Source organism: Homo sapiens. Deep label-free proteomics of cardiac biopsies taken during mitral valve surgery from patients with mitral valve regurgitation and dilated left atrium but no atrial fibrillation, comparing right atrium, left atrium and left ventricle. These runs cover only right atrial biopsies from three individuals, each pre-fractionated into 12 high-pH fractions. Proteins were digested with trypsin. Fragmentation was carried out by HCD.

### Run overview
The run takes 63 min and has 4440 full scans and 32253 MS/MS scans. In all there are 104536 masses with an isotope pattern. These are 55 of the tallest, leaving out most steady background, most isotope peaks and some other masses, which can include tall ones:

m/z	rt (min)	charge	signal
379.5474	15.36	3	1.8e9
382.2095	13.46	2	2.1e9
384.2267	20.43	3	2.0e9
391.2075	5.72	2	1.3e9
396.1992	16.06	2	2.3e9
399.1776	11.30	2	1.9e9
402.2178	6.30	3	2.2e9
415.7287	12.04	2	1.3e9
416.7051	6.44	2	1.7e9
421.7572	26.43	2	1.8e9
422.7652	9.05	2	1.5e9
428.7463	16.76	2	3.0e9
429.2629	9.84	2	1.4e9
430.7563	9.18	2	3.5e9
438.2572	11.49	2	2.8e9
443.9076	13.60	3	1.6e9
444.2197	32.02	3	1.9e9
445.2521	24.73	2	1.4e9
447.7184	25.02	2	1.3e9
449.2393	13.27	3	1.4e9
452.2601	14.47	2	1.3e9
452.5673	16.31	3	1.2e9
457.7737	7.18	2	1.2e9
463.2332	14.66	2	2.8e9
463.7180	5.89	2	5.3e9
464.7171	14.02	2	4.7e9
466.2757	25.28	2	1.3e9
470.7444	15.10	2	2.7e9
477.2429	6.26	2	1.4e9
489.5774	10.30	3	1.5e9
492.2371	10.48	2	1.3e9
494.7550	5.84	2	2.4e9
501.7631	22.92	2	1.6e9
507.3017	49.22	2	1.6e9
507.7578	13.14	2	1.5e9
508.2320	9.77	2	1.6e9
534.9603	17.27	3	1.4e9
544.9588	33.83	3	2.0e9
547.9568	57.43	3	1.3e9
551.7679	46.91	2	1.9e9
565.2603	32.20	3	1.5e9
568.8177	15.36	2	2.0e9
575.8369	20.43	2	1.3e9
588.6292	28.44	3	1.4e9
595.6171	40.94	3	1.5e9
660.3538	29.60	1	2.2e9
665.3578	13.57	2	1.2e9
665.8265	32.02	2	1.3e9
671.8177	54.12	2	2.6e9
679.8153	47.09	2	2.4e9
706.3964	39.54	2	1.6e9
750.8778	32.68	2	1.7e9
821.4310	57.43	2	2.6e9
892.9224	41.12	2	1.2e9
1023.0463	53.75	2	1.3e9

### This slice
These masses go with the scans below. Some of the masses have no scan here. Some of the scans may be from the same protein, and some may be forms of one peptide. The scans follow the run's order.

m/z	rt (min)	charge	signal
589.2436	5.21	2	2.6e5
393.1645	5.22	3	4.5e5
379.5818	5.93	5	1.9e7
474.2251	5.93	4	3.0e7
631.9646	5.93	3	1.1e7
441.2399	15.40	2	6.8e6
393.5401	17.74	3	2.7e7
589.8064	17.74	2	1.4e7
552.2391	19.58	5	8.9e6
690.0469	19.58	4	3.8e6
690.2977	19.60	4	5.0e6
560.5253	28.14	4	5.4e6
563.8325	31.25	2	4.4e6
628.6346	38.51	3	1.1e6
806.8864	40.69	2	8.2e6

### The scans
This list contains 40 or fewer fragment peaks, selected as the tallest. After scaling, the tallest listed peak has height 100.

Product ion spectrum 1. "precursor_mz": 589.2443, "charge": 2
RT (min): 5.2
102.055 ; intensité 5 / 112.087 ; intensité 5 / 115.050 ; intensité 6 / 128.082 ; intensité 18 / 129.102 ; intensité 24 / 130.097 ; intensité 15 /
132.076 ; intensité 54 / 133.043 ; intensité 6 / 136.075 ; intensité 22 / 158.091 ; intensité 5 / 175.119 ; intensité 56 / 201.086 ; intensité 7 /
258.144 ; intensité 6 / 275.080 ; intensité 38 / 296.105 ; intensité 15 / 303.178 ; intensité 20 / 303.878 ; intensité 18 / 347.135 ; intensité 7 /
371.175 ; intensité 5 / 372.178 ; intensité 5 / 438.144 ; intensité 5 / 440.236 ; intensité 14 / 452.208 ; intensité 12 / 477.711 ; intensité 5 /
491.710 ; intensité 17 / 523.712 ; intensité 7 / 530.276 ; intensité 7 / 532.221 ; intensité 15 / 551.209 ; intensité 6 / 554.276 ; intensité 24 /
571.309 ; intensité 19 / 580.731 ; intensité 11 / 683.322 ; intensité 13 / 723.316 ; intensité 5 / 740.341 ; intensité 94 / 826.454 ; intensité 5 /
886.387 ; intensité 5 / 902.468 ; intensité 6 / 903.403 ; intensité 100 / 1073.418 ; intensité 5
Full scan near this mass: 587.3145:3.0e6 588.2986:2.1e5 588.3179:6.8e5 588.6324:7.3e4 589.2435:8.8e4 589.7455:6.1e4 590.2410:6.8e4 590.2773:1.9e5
Marked peaks: 102.055 is immonium E, 112.087 is immonium R-NH3, 133.043 is immonium C(cam), 136.075 is immonium Y, 158.091 is y1-NH3+, 175.119 is y1+, 275.080 is b2+, 303.178 is y2+, 438.144 is b3+, 440.236 is y3+, 452.208 is y7++, 523.712 is y8-NH3++, 532.221 is y8++, 554.276 is y4+, 580.731 is precursor-NH3++, 683.322 is y5+, 723.316 is y6-NH3+, 740.341 is y6+, 886.387 is y7-NH3+, 903.403 is y7+
Best match: NC[Carbamidomethyl]YGENHQR 99%
From: NEDD8 ultimate buster 1 (NUB1, Q9Y5A7)

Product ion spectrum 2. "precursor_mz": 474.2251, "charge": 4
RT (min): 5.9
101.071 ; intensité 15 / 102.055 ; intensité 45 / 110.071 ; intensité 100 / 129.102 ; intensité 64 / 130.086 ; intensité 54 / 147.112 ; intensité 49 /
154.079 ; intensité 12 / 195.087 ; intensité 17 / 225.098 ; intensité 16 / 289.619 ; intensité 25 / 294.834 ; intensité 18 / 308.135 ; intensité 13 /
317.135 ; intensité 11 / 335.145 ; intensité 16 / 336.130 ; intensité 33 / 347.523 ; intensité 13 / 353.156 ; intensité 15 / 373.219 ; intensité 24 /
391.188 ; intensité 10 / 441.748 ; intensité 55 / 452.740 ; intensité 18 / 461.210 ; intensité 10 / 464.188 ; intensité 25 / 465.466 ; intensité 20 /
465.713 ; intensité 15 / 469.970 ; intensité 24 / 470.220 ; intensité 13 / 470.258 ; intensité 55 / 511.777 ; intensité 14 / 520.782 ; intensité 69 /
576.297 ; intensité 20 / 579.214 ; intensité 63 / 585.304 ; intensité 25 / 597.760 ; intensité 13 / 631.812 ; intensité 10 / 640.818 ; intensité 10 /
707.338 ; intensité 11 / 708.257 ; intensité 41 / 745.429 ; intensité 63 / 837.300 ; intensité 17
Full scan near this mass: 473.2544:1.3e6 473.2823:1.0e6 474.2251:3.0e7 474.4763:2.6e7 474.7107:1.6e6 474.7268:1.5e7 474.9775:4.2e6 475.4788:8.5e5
Marked peaks: 101.071 is a1+, 102.055 is immonium E, 110.071 is immonium H, 129.102 is y1-H2O+, 130.086 is y1-NH3+, 147.112 is y1+, 195.087 is internal GH, 225.098 is internal SH, 289.619 is b5-H2O++, 294.834 is y8+++, 335.145 is b3-H2O+, 336.130 is b3-NH3+, 347.523 is y10+++, 353.156 is b3+, 373.219 is y7++, 441.748 is y8++, 464.188 is b4-NH3+, 469.970 is precursor-NH3++++, 470.220 is precursor-NH3++++ isotope, 470.258 is y9++, 511.777 is y10-H2O++, 520.782 is y10++, 576.297 is y11-H2O++, 579.214 is b5-NH3+, 585.304 is y11++, 640.818 is y12-H2O++, 707.338 is y13++, 708.257 is b6-NH3+, 745.429 is y7+, 837.300 is b7-NH3+
Best match: QSHQDEETGHGQRGSIK 99%
From: Sarcoplasmic reticulum histidine-rich calcium-binding protein (HRC, P23327)

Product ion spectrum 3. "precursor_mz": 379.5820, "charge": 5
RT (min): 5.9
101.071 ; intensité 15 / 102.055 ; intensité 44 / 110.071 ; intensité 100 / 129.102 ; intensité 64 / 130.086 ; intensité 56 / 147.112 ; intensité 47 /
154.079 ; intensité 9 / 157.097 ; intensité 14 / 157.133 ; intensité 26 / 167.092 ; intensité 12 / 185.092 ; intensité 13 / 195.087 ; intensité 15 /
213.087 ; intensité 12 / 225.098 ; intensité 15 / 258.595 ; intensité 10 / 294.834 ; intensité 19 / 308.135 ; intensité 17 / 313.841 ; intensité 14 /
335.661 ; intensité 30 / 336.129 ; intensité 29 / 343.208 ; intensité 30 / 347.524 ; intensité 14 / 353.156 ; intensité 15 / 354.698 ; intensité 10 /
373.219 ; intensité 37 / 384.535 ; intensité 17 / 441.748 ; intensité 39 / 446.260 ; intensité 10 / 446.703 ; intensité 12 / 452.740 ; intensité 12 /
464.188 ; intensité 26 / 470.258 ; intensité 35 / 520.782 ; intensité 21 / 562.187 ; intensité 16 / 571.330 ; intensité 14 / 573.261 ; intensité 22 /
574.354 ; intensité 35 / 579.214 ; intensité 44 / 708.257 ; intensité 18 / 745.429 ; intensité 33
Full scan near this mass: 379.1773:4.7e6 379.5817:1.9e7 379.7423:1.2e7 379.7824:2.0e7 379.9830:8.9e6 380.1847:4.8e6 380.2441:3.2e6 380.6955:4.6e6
Same neutral mass as scan 2, in a different charge state and at about the same time. Recurring here: that scan's y1+, y7+, y7++, y8++, y8+++, y9++, y10++ and y10+++.
Marked peaks: 101.071 is a1+, 102.055 is immonium E, 110.071 is immonium H, 129.102 is y1-H2O+, 130.086 is y1-NH3+, 147.112 is y1+, 167.092 is internal GH-CO, 195.087 is internal GH, 225.098 is internal SH, 294.834 is y8+++, 313.841 is y9+++, 336.129 is b3-NH3+, 347.524 is y10+++, 353.156 is b3+, 373.219 is y7++, 441.748 is y8++, 464.188 is b4-NH3+, 470.258 is y9++, 520.782 is y10++, 579.214 is b5-NH3+, 708.257 is b6-NH3+, 745.429 is y7+
Best match: QSHQDEETGHGQRGSIK 90%
From: Sarcoplasmic reticulum histidine-rich calcium-binding protein (HRC, P23327)

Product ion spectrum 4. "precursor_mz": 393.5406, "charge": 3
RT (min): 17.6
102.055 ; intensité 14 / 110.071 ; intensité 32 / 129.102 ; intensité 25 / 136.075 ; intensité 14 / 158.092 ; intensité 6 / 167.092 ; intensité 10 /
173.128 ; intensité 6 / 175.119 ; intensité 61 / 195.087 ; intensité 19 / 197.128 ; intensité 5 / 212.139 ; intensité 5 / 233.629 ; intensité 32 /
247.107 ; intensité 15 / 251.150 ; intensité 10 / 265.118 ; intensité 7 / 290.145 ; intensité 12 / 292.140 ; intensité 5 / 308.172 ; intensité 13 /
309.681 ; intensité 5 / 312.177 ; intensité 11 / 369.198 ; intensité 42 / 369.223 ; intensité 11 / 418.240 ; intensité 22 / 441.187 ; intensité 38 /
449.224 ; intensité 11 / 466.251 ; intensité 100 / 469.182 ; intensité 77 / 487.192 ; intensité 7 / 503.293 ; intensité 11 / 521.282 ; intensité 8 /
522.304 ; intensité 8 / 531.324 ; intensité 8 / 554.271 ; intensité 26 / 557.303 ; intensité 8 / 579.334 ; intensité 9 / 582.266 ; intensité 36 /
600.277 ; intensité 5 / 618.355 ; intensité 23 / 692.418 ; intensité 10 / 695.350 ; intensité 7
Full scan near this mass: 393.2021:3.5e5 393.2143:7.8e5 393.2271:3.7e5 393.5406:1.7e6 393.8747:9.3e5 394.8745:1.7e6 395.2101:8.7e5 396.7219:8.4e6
Marked peaks: 102.055 is a1+, 110.071 is immonium H, 136.075 is immonium Y, 158.092 is y1-NH3+, 167.092 is internal GH-CO, 175.119 is y1+, 195.087 is internal GH, 233.629 is y4++, 251.150 is internal HL, 265.118 is a2+, 292.140 is internal PGH, 308.172 is internal GHL, 312.177 is y2+, 369.198 is y3+, 449.224 is y4-NH3+, 466.251 is y4+, 469.182 is b4-H2O+, 487.192 is b4+, 579.334 is y5+, 582.266 is b5-H2O+, 600.277 is b5+, 692.418 is y6+, 695.350 is b6-H2O+
Best match: EYGHLLPGHR 99%
From: Sarcoplasmic reticulum histidine-rich calcium-binding protein (HRC, P23327)

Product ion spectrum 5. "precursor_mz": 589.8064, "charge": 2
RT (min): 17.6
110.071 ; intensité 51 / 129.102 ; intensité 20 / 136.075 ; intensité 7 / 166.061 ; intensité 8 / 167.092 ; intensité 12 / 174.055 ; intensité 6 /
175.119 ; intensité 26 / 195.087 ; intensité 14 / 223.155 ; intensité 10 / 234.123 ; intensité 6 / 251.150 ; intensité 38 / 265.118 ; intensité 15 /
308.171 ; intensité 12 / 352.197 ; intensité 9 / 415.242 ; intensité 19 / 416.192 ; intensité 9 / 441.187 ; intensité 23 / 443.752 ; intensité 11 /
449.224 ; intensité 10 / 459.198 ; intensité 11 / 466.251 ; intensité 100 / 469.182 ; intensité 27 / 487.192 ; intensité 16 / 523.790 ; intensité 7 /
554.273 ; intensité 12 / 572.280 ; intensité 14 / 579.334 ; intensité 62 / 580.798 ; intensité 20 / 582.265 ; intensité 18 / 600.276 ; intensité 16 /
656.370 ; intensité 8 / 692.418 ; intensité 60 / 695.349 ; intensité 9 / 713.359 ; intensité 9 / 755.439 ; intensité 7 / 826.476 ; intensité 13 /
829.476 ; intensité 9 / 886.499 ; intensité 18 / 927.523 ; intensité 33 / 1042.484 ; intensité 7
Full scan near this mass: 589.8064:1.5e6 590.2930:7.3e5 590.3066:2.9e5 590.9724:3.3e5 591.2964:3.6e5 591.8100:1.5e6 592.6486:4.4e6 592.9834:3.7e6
Same neutral mass as scan 4, in a different charge state and at about the same time. Recurring here: that scan's b4+, b5+, y1+, y4+, y5+ and y6+.
Marked peaks: 110.071 is immonium H, 136.075 is immonium Y, 167.092 is internal GH-CO, 175.119 is y1+, 195.087 is internal GH, 223.155 is internal HL-CO, 251.150 is internal HL, 265.118 is a2+, 308.171 is internal GHL, 415.242 is y7++, 443.752 is y8++, 449.224 is y4-NH3+, 459.198 is a4+, 466.251 is y4+, 469.182 is b4-H2O+, 487.192 is b4+, 572.280 is a5+, 579.334 is y5+, 580.798 is precursor-H2O++, 582.265 is b5-H2O+, 600.276 is b5+, 692.418 is y6+, 695.349 is b6-H2O+, 713.359 is b6+, 829.476 is y7+, 886.499 is y8+
Best match: EYGHLLPGHR 99%
From: Sarcoplasmic reticulum histidine-rich calcium-binding protein (HRC, P23327)

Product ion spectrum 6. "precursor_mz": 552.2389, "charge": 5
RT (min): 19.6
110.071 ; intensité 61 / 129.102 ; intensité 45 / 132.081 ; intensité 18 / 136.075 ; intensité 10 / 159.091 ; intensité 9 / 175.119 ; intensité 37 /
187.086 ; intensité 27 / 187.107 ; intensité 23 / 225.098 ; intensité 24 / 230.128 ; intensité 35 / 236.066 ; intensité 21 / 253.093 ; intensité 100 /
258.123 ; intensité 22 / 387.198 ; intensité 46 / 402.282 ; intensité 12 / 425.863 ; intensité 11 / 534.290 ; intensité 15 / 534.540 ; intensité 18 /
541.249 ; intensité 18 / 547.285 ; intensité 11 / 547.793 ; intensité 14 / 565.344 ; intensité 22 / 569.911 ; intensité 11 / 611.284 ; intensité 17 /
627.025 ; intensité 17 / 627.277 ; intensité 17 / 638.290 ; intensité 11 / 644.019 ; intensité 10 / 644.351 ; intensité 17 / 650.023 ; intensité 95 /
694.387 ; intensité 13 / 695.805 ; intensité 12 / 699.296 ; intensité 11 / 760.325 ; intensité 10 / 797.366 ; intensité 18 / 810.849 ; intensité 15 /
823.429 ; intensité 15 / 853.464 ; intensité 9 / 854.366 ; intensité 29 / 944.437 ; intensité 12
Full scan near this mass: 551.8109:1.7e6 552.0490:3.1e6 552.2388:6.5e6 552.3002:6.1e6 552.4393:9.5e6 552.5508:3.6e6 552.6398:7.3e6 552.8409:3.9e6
Marked peaks: 110.071 is immonium H, 159.091 is immonium W, 175.119 is y1+, 187.107 is internal VS, 225.098 is a2+, 253.093 is b2+, 387.198 is y3+, 425.863 is y10+++, 541.249 is y8++, 569.911 is y14+++, 611.284 is y5+, 638.290 is y10++, 695.805 is y11++, 699.296 is internal PDENKD, 760.325 is y12++, 797.366 is y6+, 810.849 is y13++, 854.366 is y14++, 944.437 is y7+
Best match: DHPDENKDVSTEN[Deamidated]GHHFWSHPDR 98%
From: Sarcoplasmic reticulum histidine-rich calcium-binding protein (HRC, P23327)

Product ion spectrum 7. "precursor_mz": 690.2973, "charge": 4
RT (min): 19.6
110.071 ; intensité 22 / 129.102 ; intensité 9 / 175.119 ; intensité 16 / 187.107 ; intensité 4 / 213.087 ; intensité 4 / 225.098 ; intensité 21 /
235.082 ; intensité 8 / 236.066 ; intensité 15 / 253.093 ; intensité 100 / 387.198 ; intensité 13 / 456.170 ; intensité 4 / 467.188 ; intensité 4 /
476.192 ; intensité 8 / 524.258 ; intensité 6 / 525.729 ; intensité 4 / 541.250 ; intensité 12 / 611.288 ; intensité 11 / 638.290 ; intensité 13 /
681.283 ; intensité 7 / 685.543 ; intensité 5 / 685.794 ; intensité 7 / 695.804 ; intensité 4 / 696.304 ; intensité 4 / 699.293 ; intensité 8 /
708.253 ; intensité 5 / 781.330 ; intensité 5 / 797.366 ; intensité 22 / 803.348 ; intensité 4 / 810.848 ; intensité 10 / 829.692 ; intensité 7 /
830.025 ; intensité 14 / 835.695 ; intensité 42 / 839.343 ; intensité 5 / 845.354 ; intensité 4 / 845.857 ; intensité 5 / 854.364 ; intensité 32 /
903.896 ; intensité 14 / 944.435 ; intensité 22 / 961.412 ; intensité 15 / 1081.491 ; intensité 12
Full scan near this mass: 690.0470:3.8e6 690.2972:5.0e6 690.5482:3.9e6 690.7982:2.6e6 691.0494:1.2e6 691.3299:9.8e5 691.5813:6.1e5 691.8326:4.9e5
Marked peaks: 110.071 is immonium H, 175.119 is y1+, 187.107 is internal VS, 213.087 is internal PD, 225.098 is a2+, 235.082 is b2-H2O+, 253.093 is b2+, 387.198 is y3+, 456.170 is internal PDEN, 467.188 is b8-H2O++, 476.192 is b8++, 524.258 is y4+, 525.729 is b9++, 541.250 is y8++, 611.288 is y5+, 638.290 is y10++, 685.543 is precursor-H2O++++, 685.794 is precursor-NH3++++, 695.804 is y11++, 696.304 is y11++ isotope, 699.293 is internal PDENKD, 708.253 is b6+, 797.366 is y6+, 803.348 is y20+++, 810.848 is y13++, 835.695 is y21+++, 845.354 is y14-H2O++, 845.857 is y14-NH3++, 854.364 is y14++, 903.896 is y15++, 944.435 is y7+, 961.412 is y16++, 1081.491 is y8+
Best match: DHPDENKDVSTEN[Deamidated]GHHFWSHPDR via the M+1 peak 90%
From: Sarcoplasmic reticulum histidine-rich calcium-binding protein (HRC, P23327)

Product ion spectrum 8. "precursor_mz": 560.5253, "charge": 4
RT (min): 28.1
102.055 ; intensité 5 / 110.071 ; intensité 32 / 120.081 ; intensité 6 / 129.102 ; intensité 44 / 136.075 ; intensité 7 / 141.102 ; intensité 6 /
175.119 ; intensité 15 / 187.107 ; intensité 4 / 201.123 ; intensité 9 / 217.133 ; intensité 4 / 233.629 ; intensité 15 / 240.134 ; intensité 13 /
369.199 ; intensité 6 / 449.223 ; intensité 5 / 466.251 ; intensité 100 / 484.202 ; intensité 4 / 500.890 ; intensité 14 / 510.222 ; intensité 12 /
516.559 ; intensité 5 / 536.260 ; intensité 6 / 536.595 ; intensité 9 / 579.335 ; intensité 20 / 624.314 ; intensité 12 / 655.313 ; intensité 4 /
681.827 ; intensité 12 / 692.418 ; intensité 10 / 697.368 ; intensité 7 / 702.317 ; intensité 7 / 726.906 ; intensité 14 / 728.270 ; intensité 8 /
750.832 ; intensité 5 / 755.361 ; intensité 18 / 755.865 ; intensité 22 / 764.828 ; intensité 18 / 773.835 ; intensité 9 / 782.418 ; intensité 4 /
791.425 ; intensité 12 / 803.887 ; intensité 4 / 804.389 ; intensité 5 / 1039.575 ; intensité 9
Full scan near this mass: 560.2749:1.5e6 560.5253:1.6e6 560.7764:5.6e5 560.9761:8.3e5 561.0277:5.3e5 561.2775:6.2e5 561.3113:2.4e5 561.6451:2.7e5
Marked peaks: 102.055 is a1+, 110.071 is immonium H, 136.075 is immonium Y, 175.119 is y1+, 187.107 is internal VS, 233.629 is y4++, 240.134 is b2-H2O+, 369.199 is y3+, 449.223 is y4-NH3+, 466.251 is y4+, 484.202 is b4-H2O+, 579.335 is y5+, 692.418 is y6+, 697.368 is y12++, 728.270 is b6-H2O+, 764.828 is b13-H2O++, 773.835 is b13++
Best match: EKEDEDVSKEYGHLLPGHR via the M+1 peak 90%
From: Sarcoplasmic reticulum histidine-rich calcium-binding protein (HRC, P23327)

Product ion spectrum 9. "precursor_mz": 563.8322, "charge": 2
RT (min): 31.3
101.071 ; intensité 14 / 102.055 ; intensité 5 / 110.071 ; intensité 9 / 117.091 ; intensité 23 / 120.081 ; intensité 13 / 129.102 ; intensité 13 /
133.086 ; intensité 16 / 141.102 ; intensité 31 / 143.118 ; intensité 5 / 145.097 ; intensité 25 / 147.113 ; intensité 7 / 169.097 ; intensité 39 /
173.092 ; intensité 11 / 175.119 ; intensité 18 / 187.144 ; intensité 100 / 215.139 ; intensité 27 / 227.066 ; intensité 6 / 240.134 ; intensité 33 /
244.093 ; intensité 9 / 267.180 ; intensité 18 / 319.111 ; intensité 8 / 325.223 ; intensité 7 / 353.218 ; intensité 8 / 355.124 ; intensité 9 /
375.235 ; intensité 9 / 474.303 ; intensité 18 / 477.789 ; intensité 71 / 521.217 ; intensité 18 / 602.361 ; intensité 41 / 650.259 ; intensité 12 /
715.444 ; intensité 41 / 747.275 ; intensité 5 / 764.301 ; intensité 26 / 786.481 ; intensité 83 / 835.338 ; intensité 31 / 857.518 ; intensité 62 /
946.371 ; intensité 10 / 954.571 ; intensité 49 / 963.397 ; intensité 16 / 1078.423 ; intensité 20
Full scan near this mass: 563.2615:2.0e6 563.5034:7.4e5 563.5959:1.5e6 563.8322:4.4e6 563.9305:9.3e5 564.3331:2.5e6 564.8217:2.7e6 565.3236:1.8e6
Marked peaks: 101.071 is immonium Q, 141.102 is internal AP-CO, 145.097 is a2+, 169.097 is internal AP, 173.092 is b2+, 175.119 is y1+, 240.134 is internal APA, 353.218 is internal PAAL, 375.235 is y3+, 474.303 is y4+, 477.789 is y9++, 602.361 is y5+, 715.444 is y6+, 786.481 is y7+, 857.518 is y8+, 954.571 is y9+
Best match: TAPAALQVTVR 99%
From: Pyruvate dehydrogenase E1 component subunit beta, mitochondrial (PDHB, P11177)

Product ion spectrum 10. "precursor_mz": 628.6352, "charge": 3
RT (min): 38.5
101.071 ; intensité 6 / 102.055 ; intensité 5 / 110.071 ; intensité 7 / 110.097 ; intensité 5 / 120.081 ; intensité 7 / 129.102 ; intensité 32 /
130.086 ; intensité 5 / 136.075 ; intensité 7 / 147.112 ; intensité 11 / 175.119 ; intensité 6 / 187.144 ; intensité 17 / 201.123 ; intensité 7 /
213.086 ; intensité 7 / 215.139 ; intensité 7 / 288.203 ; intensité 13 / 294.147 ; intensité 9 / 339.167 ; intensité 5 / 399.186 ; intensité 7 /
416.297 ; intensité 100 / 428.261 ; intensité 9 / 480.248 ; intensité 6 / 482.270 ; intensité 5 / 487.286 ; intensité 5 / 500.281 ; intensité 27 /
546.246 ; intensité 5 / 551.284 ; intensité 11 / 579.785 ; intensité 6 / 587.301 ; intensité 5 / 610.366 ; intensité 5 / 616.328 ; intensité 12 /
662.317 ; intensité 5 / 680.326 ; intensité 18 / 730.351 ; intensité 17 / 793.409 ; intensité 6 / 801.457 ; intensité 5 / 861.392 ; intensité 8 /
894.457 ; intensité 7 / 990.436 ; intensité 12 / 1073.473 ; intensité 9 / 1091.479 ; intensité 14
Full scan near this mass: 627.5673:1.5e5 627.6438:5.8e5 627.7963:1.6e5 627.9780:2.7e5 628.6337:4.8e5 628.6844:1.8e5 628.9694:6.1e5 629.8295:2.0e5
Marked peaks: 102.055 is immonium E, 129.102 is y1-H2O+, 130.086 is y1-NH3+, 147.112 is y1+, 187.144 is a2+, 215.139 is b2+, 294.147 is y2+, 480.248 is y4+, 487.286 is y5-CH4SO+, 546.246 is b9++, 551.284 is y5+, 616.328 is y6-CH4SO+, 662.317 is y6-H2O+, 680.326 is y6+, 730.351 is b6+, 793.409 is y7+, 861.392 is b7+, 894.457 is y8+, 990.436 is b8+, 1073.473 is b9-H2O+, 1091.479 is b9+
Best match: TIRPM[Oxidation]DMETIEASVM[Oxidation]K 98%
From: Pyruvate dehydrogenase E1 component subunit beta, mitochondrial (PDHB, P11177)

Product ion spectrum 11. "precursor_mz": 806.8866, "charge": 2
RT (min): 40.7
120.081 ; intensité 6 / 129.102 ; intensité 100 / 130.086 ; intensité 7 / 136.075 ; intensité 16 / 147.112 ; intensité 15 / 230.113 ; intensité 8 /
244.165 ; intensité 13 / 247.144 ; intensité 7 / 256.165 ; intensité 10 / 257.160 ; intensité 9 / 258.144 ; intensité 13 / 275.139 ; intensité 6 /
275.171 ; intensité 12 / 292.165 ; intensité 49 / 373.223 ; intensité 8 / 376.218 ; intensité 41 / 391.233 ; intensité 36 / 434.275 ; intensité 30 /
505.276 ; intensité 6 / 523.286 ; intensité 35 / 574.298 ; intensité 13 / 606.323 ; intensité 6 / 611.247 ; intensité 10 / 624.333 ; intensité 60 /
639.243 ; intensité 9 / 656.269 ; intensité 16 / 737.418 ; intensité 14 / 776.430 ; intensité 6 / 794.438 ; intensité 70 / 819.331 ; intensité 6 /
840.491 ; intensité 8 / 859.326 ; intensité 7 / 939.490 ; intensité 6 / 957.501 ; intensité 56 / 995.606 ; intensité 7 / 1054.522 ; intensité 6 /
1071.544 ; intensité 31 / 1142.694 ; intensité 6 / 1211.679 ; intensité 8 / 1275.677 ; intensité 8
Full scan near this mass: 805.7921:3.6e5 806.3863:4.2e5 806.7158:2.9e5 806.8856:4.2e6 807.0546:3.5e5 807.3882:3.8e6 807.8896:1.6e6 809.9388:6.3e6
Marked peaks: 120.081 is immonium F, 129.102 is y1-H2O+, 130.086 is y1-NH3+, 136.075 is immonium Y, 147.112 is y1+, 230.113 is internal TQ, 257.160 is y2-H2O+, 258.144 is y2-NH3+, 275.139 is b2-NH3+, 275.171 is y2+, 292.165 is b2+, 373.223 is b3-H2O+, 376.218 is y3+, 391.233 is b3+, 505.276 is y4-H2O+, 523.286 is y4+, 606.323 is y5-H2O+, 624.333 is y5+, 639.243 is b5-NH3+, 656.269 is b5+, 737.418 is y6+, 776.430 is y7-H2O+, 794.438 is y7+, 819.331 is b6+, 859.326 is b7-NH3+, 939.490 is y8-H2O+, 957.501 is y8+, 1054.522 is y9-NH3+, 1071.544 is y9+
Best match: YKVC[Trioxidation]NYGLTFTQK 90%
From: Non-selective voltage-gated ion channel VDAC3 (VDAC3, Q9Y277)

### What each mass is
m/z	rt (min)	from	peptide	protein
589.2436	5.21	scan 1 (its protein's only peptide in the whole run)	NC[Carbamidomethyl]YGENHQR	NUB1 (rests on one peptide)
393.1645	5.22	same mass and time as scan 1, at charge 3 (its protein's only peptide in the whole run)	NC[Carbamidomethyl]YGENHQR	NUB1 (rests on one peptide)
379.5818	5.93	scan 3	QSHQDEETGHGQRGSIK	HRC
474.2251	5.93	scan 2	QSHQDEETGHGQRGSIK	HRC
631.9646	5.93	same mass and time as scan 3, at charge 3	QSHQDEETGHGQRGSIK	HRC
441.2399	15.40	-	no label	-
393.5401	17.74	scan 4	EYGHLLPGHR	HRC
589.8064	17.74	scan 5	EYGHLLPGHR	HRC
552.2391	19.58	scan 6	DHPDENKDVSTEN[Deamidated]GHHFWSHPDR	HRC
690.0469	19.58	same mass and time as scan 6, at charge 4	DHPDENKDVSTEN[Deamidated]GHHFWSHPDR	HRC
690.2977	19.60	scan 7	DHPDENKDVSTEN[Deamidated]GHHFWSHPDR via the M+1 peak	HRC
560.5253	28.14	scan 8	EKEDEDVSKEYGHLLPGHR via the M+1 peak	HRC
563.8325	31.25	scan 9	TAPAALQVTVR	PDHB
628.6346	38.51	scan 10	TIRPM[Oxidation]DMETIEASVM[Oxidation]K	PDHB
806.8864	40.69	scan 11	YKVC[Trioxidation]NYGLTFTQK	VDAC3

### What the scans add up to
- Scans 2, 3, 4, 5, 6, 7 and 8: 4 peptides of Sarcoplasmic reticulum histidine-rich calcium-binding protein (HRC, P23327). These scans cover residues 66-107 and 443-459 of its 699 residues.
- Scans 9 and 10: 2 peptides of Pyruvate dehydrogenase E1 component subunit beta, mitochondrial (PDHB, P11177). These scans cover residues 26-36 and 270-285 of its 359 residues.